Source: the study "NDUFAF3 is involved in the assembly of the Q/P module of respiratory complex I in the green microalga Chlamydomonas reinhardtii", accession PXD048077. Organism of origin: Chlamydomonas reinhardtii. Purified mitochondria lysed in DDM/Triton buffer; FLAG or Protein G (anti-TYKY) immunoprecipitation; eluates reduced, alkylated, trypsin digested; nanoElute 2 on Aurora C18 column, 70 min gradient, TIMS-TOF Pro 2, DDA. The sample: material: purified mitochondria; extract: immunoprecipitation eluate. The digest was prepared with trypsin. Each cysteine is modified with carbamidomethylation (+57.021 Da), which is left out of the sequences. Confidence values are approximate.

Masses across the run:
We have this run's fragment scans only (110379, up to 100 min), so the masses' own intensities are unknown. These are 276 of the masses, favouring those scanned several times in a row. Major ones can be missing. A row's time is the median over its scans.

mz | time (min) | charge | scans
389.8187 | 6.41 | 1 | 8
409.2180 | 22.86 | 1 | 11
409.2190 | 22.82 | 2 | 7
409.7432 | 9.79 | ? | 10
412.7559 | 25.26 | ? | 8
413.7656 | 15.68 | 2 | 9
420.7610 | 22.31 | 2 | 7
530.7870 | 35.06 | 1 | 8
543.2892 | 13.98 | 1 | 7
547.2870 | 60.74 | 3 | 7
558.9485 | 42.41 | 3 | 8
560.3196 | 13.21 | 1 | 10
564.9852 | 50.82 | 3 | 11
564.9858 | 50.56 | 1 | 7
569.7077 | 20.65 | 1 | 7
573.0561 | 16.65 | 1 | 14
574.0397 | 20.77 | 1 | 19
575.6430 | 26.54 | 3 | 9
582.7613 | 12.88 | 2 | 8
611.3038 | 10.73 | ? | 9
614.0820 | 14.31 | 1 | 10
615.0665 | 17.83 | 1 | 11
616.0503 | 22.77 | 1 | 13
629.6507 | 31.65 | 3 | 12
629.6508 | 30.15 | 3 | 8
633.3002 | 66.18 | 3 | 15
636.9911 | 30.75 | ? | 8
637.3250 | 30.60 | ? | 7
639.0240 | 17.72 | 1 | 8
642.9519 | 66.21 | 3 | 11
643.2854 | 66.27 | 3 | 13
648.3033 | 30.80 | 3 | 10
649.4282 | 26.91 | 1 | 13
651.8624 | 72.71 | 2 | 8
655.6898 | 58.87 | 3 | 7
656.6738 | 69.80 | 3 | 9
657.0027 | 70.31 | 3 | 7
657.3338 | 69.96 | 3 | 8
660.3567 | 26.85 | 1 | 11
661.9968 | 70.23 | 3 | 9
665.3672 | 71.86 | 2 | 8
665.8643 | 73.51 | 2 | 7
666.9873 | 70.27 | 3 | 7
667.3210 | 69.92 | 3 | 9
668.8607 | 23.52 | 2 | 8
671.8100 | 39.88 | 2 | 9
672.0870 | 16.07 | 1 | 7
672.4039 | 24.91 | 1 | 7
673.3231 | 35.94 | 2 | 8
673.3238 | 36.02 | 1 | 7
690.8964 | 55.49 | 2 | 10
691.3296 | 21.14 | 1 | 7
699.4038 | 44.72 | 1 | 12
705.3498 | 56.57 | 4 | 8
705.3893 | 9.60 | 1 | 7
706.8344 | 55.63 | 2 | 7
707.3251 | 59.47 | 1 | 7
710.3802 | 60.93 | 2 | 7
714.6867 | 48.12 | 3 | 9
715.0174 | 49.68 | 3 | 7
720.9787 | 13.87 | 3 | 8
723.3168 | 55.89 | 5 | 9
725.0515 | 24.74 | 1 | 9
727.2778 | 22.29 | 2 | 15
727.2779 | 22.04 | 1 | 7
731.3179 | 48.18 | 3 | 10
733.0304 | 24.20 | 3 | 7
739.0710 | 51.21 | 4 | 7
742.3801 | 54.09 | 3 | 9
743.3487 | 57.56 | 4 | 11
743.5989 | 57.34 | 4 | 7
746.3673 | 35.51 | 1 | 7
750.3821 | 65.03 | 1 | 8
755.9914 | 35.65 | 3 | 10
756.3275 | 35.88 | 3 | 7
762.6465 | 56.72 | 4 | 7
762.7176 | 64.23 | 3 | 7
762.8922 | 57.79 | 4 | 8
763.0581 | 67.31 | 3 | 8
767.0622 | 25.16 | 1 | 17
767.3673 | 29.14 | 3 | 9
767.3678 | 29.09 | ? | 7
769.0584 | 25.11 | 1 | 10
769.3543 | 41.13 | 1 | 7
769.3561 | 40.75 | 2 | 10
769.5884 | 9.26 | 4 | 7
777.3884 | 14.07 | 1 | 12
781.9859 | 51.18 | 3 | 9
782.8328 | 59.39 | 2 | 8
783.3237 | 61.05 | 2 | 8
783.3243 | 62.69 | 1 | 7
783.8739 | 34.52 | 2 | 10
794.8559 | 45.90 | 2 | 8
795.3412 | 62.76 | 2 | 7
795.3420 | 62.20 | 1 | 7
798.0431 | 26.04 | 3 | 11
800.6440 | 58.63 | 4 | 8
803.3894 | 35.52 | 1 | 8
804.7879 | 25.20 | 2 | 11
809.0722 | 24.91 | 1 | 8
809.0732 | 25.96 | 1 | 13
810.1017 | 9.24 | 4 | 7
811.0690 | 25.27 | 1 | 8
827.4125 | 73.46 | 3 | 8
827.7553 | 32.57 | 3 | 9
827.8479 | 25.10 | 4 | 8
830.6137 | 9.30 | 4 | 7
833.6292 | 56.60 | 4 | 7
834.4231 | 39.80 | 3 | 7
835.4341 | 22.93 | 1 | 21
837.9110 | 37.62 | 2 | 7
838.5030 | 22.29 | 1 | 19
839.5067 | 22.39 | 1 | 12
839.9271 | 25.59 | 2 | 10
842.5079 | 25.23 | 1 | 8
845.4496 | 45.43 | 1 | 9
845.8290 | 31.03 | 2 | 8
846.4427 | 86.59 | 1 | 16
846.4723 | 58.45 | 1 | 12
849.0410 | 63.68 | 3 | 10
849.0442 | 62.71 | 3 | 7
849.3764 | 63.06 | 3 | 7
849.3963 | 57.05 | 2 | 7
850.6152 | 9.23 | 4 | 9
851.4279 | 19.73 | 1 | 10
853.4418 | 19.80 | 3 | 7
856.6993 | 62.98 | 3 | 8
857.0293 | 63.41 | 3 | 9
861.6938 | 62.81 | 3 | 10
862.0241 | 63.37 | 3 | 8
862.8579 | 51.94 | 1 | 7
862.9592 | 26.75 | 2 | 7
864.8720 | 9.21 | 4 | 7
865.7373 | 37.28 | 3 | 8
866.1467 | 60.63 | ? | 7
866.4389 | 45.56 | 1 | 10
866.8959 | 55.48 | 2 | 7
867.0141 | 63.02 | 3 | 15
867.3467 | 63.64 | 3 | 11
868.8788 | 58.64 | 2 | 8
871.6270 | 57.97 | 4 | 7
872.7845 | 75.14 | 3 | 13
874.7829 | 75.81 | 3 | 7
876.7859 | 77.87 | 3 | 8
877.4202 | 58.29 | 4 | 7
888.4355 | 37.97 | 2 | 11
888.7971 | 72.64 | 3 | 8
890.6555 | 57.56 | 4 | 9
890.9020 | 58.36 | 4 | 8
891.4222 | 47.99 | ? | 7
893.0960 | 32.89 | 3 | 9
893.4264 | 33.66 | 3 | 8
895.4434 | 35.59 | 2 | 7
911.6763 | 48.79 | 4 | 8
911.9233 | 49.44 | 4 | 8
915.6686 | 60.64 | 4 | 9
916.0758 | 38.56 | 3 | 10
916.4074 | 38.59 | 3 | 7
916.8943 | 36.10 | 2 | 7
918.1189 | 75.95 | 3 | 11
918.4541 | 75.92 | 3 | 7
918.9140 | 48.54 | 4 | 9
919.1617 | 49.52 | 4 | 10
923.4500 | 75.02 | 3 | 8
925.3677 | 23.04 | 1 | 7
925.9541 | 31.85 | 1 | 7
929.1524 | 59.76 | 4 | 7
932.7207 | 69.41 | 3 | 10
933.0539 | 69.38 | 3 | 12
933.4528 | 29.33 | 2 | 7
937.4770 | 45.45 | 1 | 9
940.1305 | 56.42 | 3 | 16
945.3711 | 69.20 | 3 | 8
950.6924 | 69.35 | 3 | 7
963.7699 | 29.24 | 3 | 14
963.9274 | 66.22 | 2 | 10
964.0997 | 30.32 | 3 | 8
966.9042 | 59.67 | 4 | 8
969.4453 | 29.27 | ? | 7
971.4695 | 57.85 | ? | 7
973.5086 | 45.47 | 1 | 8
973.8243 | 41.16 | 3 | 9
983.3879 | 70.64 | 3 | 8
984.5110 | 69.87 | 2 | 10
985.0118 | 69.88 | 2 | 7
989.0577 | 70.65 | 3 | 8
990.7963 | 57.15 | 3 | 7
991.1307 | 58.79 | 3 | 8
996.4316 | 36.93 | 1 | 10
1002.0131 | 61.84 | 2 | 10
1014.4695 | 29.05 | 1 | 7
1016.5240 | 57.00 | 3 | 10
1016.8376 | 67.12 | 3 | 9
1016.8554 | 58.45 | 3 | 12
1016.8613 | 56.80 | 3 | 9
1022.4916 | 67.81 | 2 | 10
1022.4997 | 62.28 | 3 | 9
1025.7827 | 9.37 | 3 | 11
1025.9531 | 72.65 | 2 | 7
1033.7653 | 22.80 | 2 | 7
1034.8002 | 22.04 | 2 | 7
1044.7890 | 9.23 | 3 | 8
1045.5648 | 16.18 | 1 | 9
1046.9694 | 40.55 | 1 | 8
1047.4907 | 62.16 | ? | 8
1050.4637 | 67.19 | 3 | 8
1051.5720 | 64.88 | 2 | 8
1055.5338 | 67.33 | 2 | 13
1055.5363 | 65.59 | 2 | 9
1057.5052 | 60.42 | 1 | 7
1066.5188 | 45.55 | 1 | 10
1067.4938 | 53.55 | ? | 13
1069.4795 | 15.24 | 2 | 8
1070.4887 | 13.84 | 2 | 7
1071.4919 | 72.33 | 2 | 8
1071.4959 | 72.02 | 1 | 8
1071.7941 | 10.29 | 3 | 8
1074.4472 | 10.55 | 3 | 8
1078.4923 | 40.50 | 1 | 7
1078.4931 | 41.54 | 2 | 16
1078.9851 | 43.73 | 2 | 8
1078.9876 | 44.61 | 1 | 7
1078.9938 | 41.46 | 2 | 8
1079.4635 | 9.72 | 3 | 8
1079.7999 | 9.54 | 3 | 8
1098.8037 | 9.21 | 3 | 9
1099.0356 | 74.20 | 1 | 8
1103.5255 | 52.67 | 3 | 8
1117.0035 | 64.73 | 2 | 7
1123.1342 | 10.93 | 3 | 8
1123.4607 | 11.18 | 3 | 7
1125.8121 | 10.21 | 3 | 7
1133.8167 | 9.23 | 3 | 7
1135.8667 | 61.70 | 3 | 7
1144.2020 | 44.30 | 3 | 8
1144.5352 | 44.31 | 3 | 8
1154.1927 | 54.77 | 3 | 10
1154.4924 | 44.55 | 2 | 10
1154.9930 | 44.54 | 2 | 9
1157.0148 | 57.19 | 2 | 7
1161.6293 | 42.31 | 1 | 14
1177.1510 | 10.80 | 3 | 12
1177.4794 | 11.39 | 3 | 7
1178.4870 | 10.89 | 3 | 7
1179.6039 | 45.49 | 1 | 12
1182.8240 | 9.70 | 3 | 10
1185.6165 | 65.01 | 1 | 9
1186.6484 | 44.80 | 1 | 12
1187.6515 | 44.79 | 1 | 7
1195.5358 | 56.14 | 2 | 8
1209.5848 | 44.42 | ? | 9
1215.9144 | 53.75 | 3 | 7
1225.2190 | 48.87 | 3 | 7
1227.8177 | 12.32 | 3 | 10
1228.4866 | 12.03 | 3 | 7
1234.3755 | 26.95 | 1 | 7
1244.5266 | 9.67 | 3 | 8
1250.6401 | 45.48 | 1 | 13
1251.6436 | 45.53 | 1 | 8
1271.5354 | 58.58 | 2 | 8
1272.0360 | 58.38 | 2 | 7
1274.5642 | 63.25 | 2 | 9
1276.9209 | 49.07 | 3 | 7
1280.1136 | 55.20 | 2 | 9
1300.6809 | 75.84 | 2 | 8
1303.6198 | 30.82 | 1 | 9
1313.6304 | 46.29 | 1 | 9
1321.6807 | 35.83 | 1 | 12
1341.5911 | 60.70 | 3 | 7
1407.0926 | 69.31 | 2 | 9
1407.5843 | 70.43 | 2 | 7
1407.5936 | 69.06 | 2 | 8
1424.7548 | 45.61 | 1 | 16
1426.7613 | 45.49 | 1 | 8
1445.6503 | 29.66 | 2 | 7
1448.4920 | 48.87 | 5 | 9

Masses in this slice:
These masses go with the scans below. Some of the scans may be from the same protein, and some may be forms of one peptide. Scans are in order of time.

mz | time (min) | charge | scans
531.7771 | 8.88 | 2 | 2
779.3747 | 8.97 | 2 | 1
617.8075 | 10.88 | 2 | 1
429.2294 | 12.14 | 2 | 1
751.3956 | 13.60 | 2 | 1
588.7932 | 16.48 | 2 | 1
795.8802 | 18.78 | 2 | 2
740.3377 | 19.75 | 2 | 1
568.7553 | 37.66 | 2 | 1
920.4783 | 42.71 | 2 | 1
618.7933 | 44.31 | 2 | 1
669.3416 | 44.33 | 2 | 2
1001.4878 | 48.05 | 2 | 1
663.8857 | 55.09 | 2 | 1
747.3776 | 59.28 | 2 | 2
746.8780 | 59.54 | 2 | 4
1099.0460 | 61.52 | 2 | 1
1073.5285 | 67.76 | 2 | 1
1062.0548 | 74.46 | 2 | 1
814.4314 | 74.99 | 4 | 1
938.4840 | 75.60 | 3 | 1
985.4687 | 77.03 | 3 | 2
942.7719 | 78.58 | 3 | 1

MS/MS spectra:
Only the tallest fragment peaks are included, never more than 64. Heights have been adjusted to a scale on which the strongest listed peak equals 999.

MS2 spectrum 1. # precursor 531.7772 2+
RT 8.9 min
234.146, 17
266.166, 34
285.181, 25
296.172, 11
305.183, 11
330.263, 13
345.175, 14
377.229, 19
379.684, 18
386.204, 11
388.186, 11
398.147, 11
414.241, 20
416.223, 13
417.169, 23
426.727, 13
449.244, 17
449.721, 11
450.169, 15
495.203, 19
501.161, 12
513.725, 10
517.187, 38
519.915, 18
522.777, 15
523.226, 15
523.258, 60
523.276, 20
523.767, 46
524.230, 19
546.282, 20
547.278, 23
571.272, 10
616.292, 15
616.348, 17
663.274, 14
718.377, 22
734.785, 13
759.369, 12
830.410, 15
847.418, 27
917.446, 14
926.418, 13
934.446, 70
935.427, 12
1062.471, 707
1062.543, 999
Fragment assignments:
y2+: 234.146
y3+: 305.183
y8+: 718.377
y9+: 847.418
y10+: 934.446
b3+: 345.175
b6+: 616.292
b8++: 379.684
b10-H2O++: 449.721
prec-H2O++: 522.777
prec-NH3++: 523.258
prec+: 1062.543
Interpretation: KSEAEAAAASK
Confidence: very likely
Source protein: ATP syntase-associated protein ASA1 (Asa1, Q85KI7)

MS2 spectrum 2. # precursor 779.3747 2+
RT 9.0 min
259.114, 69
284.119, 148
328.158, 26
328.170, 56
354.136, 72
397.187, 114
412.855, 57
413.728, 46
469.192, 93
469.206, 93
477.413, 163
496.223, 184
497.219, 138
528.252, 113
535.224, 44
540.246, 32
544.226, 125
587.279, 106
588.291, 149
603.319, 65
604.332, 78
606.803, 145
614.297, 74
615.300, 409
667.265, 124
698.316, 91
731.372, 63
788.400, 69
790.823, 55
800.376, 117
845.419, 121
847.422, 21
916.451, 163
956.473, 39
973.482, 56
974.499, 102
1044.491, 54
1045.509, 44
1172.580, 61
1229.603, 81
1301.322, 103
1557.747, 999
Fragment assignments:
y6+: 603.319
y8+: 731.372
y9+: 788.400
y10+: 845.419
y11+: 916.451
y12+: 973.482
y15+: 1172.580
y16+: 1229.603
y16++: 615.300
y12-NH3+: 956.473
b7-H2O+: 496.223
Interpretation: ADAAGGAAGAGGGAGGGEKR
Confidence: very likely
Source protein: MalT-like TPR region domain-containing protein (CHLRE_06g267300v5, A0A2K3DN49)

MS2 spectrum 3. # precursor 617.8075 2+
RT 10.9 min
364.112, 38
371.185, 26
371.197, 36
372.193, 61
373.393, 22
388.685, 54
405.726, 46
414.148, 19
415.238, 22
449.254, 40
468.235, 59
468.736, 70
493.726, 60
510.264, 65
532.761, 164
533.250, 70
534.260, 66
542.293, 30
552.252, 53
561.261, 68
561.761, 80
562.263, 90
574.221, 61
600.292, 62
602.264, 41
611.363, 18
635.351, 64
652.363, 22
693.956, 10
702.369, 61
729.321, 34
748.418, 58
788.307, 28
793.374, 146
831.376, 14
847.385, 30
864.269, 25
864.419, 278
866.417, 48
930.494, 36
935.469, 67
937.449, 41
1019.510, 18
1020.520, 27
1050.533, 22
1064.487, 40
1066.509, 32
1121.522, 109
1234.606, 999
Fragment assignments:
y6+: 793.374
y7+: 864.419
y8+: 935.469
y8++: 468.235
y9+: 1064.487
y9++: 532.761
y10+: 1121.522
y10++: 561.261
b4+: 371.197
b6+: 602.264
y6-NH3++: 388.685
y7-NH3+: 847.385
y10-H2O++: 552.252
prec+: 1234.606
y8++ M+1: 468.736
y10++ M+1: 561.761
y10++ M+2: 562.263
Interpretation: LGEAACCAVKR
Confidence: near certain
Source protein: FAD-binding domain-containing protein (CHLRE_16g690431v5, A8JAG1)

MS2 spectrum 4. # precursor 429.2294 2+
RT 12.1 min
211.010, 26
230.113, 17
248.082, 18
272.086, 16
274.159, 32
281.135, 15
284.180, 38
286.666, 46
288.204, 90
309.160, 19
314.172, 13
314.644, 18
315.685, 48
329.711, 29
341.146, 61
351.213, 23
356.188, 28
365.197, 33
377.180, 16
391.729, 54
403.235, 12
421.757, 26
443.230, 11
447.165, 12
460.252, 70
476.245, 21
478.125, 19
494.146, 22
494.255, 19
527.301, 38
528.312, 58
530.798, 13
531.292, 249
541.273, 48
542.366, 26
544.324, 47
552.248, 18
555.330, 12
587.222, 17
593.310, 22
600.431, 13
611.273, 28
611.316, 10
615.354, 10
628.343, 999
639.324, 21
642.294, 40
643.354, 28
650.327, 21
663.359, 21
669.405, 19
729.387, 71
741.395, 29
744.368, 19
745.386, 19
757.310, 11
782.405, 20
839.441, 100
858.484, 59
Fragment assignments:
y2+: 288.204
y3+: 403.235
y4+: 460.252
y5+: 531.292
y6+: 628.343
y7+: 729.387
y7++: 365.197
b3+: 230.113
y4-NH3+: 443.230
y6-NH3+: 611.316
y7-H2O++: 356.188
y8-H2O+: 782.405
b4-H2O+: 309.160
b7-H2O+: 552.248
internal PAGD: 341.146
Interpretation: GATPAGDLR
Confidence: near certain
Source protein: NADH:ubiquinone oxidoreductase 13 kD-like subunit (CHLRE_03g178250v5, Q6UP30)

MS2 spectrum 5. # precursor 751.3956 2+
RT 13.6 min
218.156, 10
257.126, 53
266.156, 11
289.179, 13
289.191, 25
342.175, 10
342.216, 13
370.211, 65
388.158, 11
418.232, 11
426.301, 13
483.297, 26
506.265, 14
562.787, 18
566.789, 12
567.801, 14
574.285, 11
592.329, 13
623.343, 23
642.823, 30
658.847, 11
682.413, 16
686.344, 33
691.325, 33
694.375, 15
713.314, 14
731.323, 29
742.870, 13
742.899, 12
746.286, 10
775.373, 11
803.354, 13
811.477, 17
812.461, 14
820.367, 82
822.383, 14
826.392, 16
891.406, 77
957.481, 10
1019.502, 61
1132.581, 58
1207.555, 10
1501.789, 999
Fragment assignments:
y3+: 289.191
y4+: 418.232
y7+: 691.325
y8+: 820.367
y9+: 891.406
y10+: 1019.502
y11+: 1132.581
y11++: 566.789
y12++: 623.343
y13++: 658.847
y14++: 694.375
b3+: 257.126
b4+: 370.211
b5+: 483.297
b7+: 682.413
b8+: 811.477
b13++: 642.823
y8-NH3+: 803.354
a4+: 342.216
prec-NH3++: 742.870
prec+: 1501.789
Interpretation: NAAIIKAEGESEAAK
Confidence: near certain
Source protein: Prohibitin (CHLRE_12g519350v5, A8J633)

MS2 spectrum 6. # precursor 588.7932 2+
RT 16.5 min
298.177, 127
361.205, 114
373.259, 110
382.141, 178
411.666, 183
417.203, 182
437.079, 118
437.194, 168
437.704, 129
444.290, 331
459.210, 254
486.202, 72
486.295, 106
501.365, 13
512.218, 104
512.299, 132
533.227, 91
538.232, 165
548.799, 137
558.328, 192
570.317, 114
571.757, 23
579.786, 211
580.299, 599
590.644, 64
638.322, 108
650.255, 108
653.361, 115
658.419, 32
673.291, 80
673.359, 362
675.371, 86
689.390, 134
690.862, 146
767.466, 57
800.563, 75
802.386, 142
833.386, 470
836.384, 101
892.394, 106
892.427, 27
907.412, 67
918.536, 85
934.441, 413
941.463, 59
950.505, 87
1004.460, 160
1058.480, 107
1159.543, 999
Fragment assignments:
y3+: 373.259
y4+: 444.290
y5+: 558.328
y6+: 673.359
y7+: 833.386
y7++: 417.203
y8+: 934.441
y8-NH3++: 459.210
b4-H2O+: 486.202
prec-H2O++: 579.786
Interpretation: ELTCDNAVVR
Confidence: near certain
Source protein: Radial spoke protein 14 (RSP14, A8HNV0)

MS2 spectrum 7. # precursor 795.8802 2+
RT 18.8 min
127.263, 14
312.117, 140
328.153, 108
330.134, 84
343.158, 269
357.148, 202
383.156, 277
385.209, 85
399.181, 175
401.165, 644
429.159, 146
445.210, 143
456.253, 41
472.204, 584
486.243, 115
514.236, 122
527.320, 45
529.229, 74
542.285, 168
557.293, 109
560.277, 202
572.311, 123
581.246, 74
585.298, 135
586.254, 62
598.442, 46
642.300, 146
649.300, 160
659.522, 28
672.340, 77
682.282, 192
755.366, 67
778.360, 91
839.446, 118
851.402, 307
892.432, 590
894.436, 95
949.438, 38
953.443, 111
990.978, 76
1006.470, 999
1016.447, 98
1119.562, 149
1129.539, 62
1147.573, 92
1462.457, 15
Fragment assignments:
y6+: 581.246
y7+: 682.282
y9+: 892.432
y10+: 949.438
y11+: 1006.470
y12+: 1119.562
y12++: 560.277
b3+: 330.134
b4+: 401.165
b5+: 472.204
b6+: 585.298
b7+: 642.300
b3-H2O+: 312.117
b4-H2O+: 383.156
b9-H2O+: 778.360
a6+: 557.293
internal EAAI: 385.209
Interpretation: AEEAAIGGPITSSGGHH
Confidence: near certain
Source protein: Uncharacterized protein (CHLRE_03g206450v5, A0A2K3DYZ8)

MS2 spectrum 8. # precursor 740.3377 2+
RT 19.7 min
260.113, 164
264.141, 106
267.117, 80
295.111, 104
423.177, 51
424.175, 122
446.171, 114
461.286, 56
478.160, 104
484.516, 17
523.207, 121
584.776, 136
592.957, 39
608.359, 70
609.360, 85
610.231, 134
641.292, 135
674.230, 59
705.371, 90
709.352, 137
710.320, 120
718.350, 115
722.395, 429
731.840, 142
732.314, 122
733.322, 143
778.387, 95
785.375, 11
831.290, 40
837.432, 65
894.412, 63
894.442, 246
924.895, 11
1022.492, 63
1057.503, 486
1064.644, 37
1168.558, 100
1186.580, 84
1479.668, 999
Fragment assignments:
y4+: 461.286
y5+: 608.359
y6+: 722.395
y7+: 837.432
y8+: 894.442
y9+: 1057.503
b2+: 295.111
b3+: 423.177
y6-NH3+: 705.371
y10-NH3+: 1168.558
y10-NH3++: 584.776
a2+: 267.117
prec+: 1479.668
Interpretation: YMQYGDNFGTKR
Confidence: near certain
Source protein: NADH dehydrogenase [ubiquinone] iron-sulfur protein 4, mitochondrial (Q6UP29)

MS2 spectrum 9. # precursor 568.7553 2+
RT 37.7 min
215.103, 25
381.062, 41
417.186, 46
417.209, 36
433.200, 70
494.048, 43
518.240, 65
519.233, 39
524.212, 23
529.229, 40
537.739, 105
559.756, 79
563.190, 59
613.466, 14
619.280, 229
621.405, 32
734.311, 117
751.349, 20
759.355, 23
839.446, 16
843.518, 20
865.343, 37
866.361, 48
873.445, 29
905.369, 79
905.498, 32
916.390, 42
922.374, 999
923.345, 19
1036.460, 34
Fragment assignments:
y3+: 433.200
y4+: 619.280
y5+: 734.311
y6+: 865.343
y7+: 922.374
y8++: 518.240
prec-H2O++: 559.756
Interpretation: TLGMDWEER
Confidence: near certain
Source protein: Prohibitin (CHLRE_12g519350v5, A8J633)

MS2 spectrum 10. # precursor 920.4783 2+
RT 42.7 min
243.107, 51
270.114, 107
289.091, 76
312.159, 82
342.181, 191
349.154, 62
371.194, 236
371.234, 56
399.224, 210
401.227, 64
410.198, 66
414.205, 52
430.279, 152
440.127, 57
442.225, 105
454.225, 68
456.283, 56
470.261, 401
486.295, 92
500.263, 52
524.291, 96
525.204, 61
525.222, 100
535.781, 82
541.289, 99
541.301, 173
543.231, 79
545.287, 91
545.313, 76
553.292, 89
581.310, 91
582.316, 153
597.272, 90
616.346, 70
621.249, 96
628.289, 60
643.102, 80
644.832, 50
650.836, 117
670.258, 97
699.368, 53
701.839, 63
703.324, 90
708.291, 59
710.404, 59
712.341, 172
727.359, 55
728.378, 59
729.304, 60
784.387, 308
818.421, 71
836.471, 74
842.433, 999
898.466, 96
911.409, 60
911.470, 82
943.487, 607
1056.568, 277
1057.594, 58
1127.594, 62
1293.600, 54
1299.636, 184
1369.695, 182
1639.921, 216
Fragment assignments:
y4+: 430.279
y5+: 545.313
y6+: 616.346
y8+: 842.433
y9+: 943.487
y10+: 1056.568
y11+: 1127.594
y13+: 1299.636
b4+: 399.224
b5+: 470.261
b6+: 541.301
b9+: 784.387
y7-H2O+: 727.359
prec-H2O++: 911.470
internal VEAA: 371.194
Interpretation: AVVEAAN[Deamidated]GALTPEADAALR
Confidence: very likely
Source protein: Glutamate dehydrogenase (gdh, Q7XXT3)

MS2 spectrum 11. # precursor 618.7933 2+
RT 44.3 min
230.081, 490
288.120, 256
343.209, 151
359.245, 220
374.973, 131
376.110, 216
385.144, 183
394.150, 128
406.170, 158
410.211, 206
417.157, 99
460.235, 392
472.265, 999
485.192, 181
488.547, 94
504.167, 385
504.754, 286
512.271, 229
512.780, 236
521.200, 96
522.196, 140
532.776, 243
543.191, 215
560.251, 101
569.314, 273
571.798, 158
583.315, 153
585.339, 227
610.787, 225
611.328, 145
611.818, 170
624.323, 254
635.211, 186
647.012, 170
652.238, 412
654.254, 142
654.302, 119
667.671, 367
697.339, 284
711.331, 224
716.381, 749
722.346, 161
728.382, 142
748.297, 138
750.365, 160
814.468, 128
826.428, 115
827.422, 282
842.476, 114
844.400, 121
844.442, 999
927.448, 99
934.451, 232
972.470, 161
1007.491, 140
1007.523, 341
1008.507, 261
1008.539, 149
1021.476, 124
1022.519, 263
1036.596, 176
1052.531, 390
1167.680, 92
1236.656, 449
Fragment assignments:
y4+: 472.265
y5+: 585.339
y6+: 716.381
y7+: 844.442
y8+: 1007.491
b2+: 230.081
b4+: 521.200
b5+: 652.238
y7-NH3+: 827.422
b3-NH3+: 376.110
b4-NH3+: 504.167
b5-NH3+: 635.211
b6-NH3+: 748.297
internal NYQ: 406.170
Interpretation: DNYQMLPMPK
Confidence: near certain
Source protein: FAD-binding domain-containing protein (CHLRE_16g690431v5, A8JAG1)

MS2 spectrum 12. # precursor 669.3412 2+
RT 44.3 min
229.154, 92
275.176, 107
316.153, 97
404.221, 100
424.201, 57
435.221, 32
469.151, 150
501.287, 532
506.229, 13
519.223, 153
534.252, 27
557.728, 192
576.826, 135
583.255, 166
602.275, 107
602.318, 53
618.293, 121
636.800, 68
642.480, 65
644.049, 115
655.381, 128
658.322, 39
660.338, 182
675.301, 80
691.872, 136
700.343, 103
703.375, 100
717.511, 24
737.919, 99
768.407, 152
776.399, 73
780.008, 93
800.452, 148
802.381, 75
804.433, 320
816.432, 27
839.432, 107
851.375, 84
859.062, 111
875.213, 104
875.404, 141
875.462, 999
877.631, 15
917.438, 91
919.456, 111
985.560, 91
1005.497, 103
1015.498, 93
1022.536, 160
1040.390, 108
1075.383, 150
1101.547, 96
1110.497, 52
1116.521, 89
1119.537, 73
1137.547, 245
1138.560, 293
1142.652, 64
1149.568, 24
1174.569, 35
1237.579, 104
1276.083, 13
Fragment assignments:
y4+: 501.287
y5+: 602.318
y6+: 703.375
y7+: 804.433
y8+: 875.462
y9+: 1022.536
y10+: 1137.547
b3+: 316.153
b5+: 534.252
b10+: 1005.497
y10-H2O+: 1119.537
prec-H2O++: 660.338
y10+ M+1: 1138.560
Interpretation: TVDFATTTPAWK
Confidence: near certain
Source protein: NADH dehydrogenase [ubiquinone] iron-sulfur protein 4, mitochondrial (Q6UP29)

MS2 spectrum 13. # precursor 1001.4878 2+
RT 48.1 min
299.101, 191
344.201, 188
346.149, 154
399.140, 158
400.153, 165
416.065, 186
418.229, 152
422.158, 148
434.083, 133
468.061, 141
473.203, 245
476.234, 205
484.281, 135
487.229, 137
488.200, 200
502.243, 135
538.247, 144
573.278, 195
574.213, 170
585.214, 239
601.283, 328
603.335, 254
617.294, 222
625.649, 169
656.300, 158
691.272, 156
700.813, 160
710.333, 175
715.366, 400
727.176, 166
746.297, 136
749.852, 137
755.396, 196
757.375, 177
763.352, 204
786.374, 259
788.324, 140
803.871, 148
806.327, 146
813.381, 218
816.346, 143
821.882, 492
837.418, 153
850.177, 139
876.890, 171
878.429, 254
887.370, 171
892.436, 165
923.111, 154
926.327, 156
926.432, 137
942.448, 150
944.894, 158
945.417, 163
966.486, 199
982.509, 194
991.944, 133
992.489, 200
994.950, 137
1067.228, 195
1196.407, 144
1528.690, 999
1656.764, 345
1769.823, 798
Fragment assignments:
y5+: 603.335
b5+: 488.200
b6+: 601.283
b13+: 1528.690
b15+: 1769.823
y15-H2O++: 892.436
prec-H2O++: 992.489
internal YEE: 422.158
Interpretation: AEAESLYQSKYEELQIT
Confidence: toss-up

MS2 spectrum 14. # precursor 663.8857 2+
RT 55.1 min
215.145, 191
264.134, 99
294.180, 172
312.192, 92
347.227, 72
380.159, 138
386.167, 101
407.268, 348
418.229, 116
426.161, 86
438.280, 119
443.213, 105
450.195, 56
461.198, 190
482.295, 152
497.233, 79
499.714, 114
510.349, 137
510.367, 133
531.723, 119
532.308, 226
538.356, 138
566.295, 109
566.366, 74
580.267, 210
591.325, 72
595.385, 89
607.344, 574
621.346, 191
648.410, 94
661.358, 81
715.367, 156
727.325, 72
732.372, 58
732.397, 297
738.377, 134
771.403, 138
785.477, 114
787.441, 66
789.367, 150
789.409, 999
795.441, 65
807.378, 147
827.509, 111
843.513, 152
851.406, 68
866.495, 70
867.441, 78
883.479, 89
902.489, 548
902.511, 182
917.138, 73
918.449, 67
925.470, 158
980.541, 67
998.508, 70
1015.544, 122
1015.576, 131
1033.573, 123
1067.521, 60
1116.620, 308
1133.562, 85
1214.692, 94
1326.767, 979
Fragment assignments:
y6+: 732.397
y7+: 789.409
y8+: 902.511
y9+: 1015.576
y10+: 1116.620
y11++: 607.344
b3+: 312.192
b5+: 538.356
b6+: 595.385
y6-NH3+: 715.367
y7-H2O+: 771.403
b3-H2O+: 294.180
b4-H2O+: 407.268
prec+: 1326.767
internal PTLLG: 482.295
Interpretation: LPTLLGTQQLSR
Confidence: near certain
Source protein: Dynein regulatory complex subunit 7 (CHLRE_14g612700v5, A0A2K3CXC4)

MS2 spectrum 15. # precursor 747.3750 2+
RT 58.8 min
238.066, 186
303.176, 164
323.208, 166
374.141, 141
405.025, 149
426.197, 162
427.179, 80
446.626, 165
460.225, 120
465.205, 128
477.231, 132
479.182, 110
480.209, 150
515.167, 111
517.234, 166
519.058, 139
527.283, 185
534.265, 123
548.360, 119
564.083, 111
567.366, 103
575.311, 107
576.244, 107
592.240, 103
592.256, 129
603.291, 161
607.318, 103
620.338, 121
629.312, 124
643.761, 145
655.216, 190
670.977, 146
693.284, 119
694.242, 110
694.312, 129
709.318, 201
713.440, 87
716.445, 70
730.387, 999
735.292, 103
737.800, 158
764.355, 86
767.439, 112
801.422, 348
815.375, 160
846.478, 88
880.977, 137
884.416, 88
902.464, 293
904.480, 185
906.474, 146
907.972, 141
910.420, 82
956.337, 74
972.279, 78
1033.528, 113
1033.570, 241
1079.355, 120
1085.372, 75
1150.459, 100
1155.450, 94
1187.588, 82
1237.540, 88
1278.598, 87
Fragment assignments:
y4+: 534.265
y6+: 730.387
y7+: 801.422
y8+: 902.464
b4+: 479.182
b5+: 592.256
b7+: 764.355
y4-NH3+: 517.234
Interpretation: SFEDLTAPVPN[Deamidated]FR
Confidence: toss-up
Source protein: ATP syntase-associated protein ASA1 (Asa1, Q85KI7), if the peptide is right

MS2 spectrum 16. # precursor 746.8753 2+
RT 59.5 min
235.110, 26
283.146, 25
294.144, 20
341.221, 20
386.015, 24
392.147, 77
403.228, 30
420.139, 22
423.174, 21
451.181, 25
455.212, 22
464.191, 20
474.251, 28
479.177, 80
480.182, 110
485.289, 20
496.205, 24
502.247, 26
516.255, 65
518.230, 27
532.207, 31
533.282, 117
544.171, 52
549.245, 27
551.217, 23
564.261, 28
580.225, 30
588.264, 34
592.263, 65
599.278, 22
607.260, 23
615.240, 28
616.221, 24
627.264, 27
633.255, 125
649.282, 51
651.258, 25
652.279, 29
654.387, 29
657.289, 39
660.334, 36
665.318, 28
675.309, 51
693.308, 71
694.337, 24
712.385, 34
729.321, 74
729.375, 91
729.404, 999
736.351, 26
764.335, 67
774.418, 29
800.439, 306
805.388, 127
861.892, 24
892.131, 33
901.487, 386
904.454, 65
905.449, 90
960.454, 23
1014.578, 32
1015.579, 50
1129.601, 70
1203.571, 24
Fragment assignments:
y4+: 533.282
y6+: 729.404
y7+: 800.439
y8+: 901.487
y9+: 1014.578
y10+: 1129.601
b2+: 235.110
b4+: 479.177
b5+: 592.263
b6+: 693.308
y4-NH3+: 516.255
y6-NH3+: 712.385
a4+: 451.181
a6+: 665.318
internal FED: 392.147
Interpretation: SFEDLTAPVPNFR
Confidence: near certain
Source protein: ATP syntase-associated protein ASA1 (Asa1, Q85KI7)

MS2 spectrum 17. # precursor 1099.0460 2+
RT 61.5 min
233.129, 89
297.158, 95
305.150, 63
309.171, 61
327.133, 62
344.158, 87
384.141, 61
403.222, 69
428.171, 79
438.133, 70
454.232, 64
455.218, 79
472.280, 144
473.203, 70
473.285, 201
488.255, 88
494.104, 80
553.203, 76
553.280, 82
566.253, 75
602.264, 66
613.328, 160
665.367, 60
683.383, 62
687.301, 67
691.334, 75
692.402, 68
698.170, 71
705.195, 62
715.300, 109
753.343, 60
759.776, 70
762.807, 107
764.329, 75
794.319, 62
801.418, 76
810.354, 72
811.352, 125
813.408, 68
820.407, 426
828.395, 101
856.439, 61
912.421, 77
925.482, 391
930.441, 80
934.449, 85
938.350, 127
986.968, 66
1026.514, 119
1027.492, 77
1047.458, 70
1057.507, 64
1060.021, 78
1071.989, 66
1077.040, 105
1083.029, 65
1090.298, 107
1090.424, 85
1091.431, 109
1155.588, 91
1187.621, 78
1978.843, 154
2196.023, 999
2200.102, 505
Fragment assignments:
y5+: 665.367
y7+: 925.482
y8+: 1026.514
y9+: 1155.588
b3+: 344.158
b4+: 473.203
b6+: 715.300
b7+: 828.395
b3-NH3+: 327.133
b7-NH3+: 811.352
b8-NH3+: 912.421
Interpretation: TNQEQNITLETPYYDIVR
Confidence: very likely
Source protein: Dynein regulatory complex subunit 7 (CHLRE_14g612700v5, A0A2K3CXC4)

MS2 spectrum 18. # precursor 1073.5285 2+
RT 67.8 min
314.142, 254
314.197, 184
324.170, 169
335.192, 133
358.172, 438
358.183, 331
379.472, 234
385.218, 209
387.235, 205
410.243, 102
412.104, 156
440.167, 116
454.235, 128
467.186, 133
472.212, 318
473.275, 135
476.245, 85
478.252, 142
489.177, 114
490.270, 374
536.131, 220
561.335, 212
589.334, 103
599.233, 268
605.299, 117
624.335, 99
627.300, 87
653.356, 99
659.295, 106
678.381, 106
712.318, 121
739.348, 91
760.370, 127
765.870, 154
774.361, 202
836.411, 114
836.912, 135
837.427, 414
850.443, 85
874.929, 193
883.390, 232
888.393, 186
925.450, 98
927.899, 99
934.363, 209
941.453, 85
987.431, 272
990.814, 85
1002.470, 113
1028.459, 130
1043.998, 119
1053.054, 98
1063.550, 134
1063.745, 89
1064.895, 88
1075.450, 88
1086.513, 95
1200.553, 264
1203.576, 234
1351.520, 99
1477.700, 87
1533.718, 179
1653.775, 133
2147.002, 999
Fragment assignments:
y3+: 358.172
y4+: 472.212
b4+: 476.245
b5+: 589.334
b11+: 1203.576
y15-NH3+: 1653.775
b9-NH3+: 941.453
a5+: 561.335
Interpretation: NVVYLPNTGNMLMQVNPNQ
Confidence: very likely
Source protein: Prohibitin (CHLRE_12g519350v5, A8J633)

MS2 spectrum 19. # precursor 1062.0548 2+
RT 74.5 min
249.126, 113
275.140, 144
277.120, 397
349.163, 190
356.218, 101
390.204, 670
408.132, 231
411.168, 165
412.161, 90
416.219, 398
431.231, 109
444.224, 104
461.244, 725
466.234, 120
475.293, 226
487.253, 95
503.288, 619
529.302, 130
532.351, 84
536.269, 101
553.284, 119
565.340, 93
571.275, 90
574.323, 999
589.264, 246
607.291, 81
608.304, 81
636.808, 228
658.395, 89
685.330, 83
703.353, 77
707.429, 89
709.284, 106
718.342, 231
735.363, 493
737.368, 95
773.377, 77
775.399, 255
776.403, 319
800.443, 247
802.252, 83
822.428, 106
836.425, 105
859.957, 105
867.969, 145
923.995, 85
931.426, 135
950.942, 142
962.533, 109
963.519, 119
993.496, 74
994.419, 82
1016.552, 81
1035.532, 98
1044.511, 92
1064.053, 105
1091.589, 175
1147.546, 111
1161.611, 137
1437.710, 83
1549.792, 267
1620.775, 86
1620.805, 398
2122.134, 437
Fragment assignments:
y6+: 536.269
y8+: 735.363
y12+: 1161.611
y15+: 1549.792
y15++: 775.399
y16+: 1620.805
y18++: 923.995
b2+: 277.120
b3+: 390.204
b4+: 503.288
b5+: 574.323
y8-NH3+: 718.342
a2+: 249.126
a4+: 475.293
internal ELL: 356.218
internal PQYAE: 589.264
Interpretation: FELLAPQYAELLQAASSGSK
Confidence: very likely
Source protein: ATP syntase-associated protein ASA1 (Asa1, Q85KI7)

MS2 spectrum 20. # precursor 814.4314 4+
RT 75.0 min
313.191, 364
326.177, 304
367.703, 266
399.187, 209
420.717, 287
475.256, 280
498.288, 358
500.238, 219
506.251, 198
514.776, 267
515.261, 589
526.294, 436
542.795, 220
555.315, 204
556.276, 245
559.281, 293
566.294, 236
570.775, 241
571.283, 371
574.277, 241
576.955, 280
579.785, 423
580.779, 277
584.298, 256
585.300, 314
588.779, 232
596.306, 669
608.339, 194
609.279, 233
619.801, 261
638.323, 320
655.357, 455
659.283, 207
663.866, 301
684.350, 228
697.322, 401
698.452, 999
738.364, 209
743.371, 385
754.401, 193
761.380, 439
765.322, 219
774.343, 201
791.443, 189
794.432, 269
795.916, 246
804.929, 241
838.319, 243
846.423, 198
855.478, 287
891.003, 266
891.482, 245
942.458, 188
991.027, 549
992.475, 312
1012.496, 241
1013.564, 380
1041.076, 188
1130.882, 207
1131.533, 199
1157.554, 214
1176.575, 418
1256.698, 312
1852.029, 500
Fragment assignments:
y7+: 698.452
y10+: 1013.564
y13++: 663.866
y16++: 791.443
y18++: 855.478
y19++: 891.003
y20+: 1852.029
y21++: 991.027
b7+: 761.380
y10-H2O++: 498.288
y11-NH3++: 555.315
y13-NH3++: 655.357
b6-H2O+: 596.306
b7-H2O+: 743.371
b8-H2O++: 420.717
b9-NH3+: 942.458
b11-H2O+: 1157.554
Interpretation: EAIKGDFPTSEVEAAGAALAAELEADPAAALKK
Confidence: very likely
Source protein: ATP syntase-associated protein ASA1 (Asa1, Q85KI7)

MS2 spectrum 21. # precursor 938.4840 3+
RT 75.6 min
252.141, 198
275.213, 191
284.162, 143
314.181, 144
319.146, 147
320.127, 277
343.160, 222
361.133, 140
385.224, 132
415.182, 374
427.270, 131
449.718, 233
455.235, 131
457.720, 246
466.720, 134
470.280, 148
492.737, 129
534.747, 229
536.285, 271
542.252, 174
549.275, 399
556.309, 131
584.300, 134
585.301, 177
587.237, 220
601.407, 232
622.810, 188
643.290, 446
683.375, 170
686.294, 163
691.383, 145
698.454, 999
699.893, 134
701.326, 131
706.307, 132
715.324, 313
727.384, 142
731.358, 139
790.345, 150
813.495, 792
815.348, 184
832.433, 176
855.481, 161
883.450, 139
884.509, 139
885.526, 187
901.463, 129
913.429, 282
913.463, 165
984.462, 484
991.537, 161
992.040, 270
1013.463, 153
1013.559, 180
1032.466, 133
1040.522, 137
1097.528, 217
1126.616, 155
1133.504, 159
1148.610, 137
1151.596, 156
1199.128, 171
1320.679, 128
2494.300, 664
Against scan 20, this peptide measures about 441.27 Da lighter. Shared peaks include that scan's y7+, y10+ and y18++.
Fragment assignments:
y2+: 275.213
y6+: 601.407
y7+: 698.454
y8+: 813.495
y9+: 884.509
y10+: 1013.559
y18++: 855.481
y24++: 1148.610
y25++: 1199.128
y26+: 2494.300
b3+: 320.127
b6-H2O+: 587.237
b8-H2O+: 815.348
internal PTSE: 415.182
Interpretation: GDFPTSEVEAAGAALAAELEADPAAALKK
Confidence: very likely
Source protein: ATP syntase-associated protein ASA1 (Asa1, Q85KI7)

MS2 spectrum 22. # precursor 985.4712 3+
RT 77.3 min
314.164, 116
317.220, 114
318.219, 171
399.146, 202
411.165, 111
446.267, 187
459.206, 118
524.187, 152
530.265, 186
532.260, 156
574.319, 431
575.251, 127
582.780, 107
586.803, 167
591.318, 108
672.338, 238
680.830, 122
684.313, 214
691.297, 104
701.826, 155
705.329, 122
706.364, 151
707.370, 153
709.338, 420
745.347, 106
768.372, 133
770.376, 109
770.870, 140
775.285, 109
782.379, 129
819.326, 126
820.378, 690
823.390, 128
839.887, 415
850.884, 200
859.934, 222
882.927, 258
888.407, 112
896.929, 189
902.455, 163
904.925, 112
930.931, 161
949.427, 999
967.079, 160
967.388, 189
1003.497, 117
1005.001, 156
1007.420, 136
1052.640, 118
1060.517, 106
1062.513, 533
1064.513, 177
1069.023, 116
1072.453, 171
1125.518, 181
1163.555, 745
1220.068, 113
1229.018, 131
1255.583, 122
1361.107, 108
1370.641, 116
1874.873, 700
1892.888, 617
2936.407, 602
Fragment assignments:
y3+: 317.220
y4+: 446.267
y6+: 574.319
y8+: 820.378
y9+: 949.427
y10+: 1062.513
y11+: 1163.555
b5+: 672.338
b9++: 530.265
b10++: 586.803
b13++: 782.379
b14++: 839.887
b16+: 1892.888
b17++: 1003.497
b19++: 1125.518
b16-H2O+: 1874.873
Interpretation: KIDWETTNALEDFDITLEDMGAEVAK
Confidence: near certain
Source protein: ATP syntase-associated protein ASA1 (Asa1, Q85KI7)

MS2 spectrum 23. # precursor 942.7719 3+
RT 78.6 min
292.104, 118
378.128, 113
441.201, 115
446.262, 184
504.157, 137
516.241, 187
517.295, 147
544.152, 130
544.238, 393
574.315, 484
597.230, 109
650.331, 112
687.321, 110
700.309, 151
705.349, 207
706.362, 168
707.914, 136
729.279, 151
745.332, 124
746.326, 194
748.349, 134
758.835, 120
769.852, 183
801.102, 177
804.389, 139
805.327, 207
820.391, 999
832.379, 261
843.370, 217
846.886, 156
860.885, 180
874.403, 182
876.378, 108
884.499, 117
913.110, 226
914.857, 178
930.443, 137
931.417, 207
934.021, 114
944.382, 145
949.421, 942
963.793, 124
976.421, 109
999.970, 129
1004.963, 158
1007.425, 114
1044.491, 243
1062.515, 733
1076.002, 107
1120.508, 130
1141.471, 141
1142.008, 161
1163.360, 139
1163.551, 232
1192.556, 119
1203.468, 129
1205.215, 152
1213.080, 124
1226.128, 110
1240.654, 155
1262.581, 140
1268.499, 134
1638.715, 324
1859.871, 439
Against scan 22, this peptide measures about 128.10 Da lighter. The peaks in common include that scan's y4+, y6+, y8+, y9+, y10+ and y11+. Shifted by that mass: scan 22's b5+ to 544.238 (b4+ here).
Fragment assignments:
y4+: 446.262
y5+: 517.295
y6+: 574.315
y7+: 705.349
y8+: 820.391
y9+: 949.421
y10+: 1062.515
y11+: 1163.551
y21++: 1142.008
b4+: 544.238
b6+: 746.326
b8+: 931.417
b9+: 1044.491
y13-H2O++: 687.321
b16-H2O+: 1859.871
a4+: 516.241
internal DFD: 378.128
Interpretation: IDWETTNALEDFDITLEDMGAEVAK
Confidence: near certain
Source protein: ATP syntase-associated protein ASA1 (Asa1, Q85KI7)

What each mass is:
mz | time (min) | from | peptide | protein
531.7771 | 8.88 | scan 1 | KSEAEAAAASK | Asa1
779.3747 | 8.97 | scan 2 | ADAAGGAAGAGGGAGGGEKR | MalT-like TPR region domain-containing protein (A0A2K3DN49)
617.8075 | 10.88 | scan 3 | LGEAACCAVKR | FAD-binding domain-containing protein (A8JAG1)
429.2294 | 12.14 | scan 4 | GATPAGDLR | NADH:ubiquinone oxidoreductase 13 kD-like subunit (Q6UP30)
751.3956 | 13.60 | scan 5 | NAAIIKAEGESEAAK | Prohibitin (A8J633)
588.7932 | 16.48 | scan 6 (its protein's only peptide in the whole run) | ELTCDNAVVR | RSP14 (rests on one peptide)
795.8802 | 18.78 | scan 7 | AEEAAIGGPITSSGGHH | Uncharacterized protein (A0A2K3DYZ8)
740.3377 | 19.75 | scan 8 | YMQYGDNFGTKR | NADH dehydrogenase [ubiquinone] iron-sulfur protein 4, mitochondrial (Q6UP29)
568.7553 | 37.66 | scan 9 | TLGMDWEER | Prohibitin (A8J633)
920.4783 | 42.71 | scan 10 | AVVEAAN[Deamidated]GALTPEADAALR | gdh
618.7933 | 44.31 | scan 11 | DNYQMLPMPK | FAD-binding domain-containing protein (A8JAG1)
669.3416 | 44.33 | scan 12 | TVDFATTTPAWK | NADH dehydrogenase [ubiquinone] iron-sulfur protein 4, mitochondrial (Q6UP29)
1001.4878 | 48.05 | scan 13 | AEAESLYQSKYEELQIT (only a guess) | -
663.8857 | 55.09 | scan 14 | LPTLLGTQQLSR | Dynein regulatory complex subunit 7 (A0A2K3CXC4)
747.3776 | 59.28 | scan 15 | SFEDLTAPVPN[Deamidated]FR (uncertain) | Asa1, if the peptide is right
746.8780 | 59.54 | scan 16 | SFEDLTAPVPNFR | Asa1
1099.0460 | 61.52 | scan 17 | TNQEQNITLETPYYDIVR | Dynein regulatory complex subunit 7 (A0A2K3CXC4)
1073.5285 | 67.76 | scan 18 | NVVYLPNTGNMLMQVNPNQ | Prohibitin (A8J633)
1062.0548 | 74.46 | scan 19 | FELLAPQYAELLQAASSGSK | Asa1
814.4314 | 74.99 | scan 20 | EAIKGDFPTSEVEAAGAALAAELEADPAAALKK | Asa1
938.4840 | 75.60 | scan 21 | GDFPTSEVEAAGAALAAELEADPAAALKK | Asa1
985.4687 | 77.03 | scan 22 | KIDWETTNALEDFDITLEDMGAEVAK | Asa1
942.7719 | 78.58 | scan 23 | IDWETTNALEDFDITLEDMGAEVAK | Asa1

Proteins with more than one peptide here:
- Scans 1, 16, 19, 20, 21, 22 and 23: 7 peptides of ATP syntase-associated protein ASA1 (Asa1, Q85KI7). These scans cover residues 87-99, 135-145, 244-263, 285-317 and 511-536 of its 576 residues. Scan 15 may belong here too.
- Scans 3 and 11: 2 peptides of FAD-binding domain-containing protein (CHLRE_16g690431v5, A8JAG1). These scans cover residues 153-163 and 485-494 of its 494 residues.
- Scans 5, 9 and 18: 3 peptides of Prohibitin (CHLRE_12g519350v5, A8J633). These scans cover residues 117-125, 216-230 and 264-282 of its 282 residues.
- Scans 8 and 12: 2 peptides of NADH dehydrogenase [ubiquinone] iron-sulfur protein 4, mitochondrial (Q6UP29). These scans cover residues 82-93 and 159-170 of its 187 residues.
- Scans 14 and 17: 2 peptides of Dynein regulatory complex subunit 7 (CHLRE_14g612700v5, A0A2K3CXC4). These scans cover residues 1438-1455 and 1480-1491 of its 1598 residues.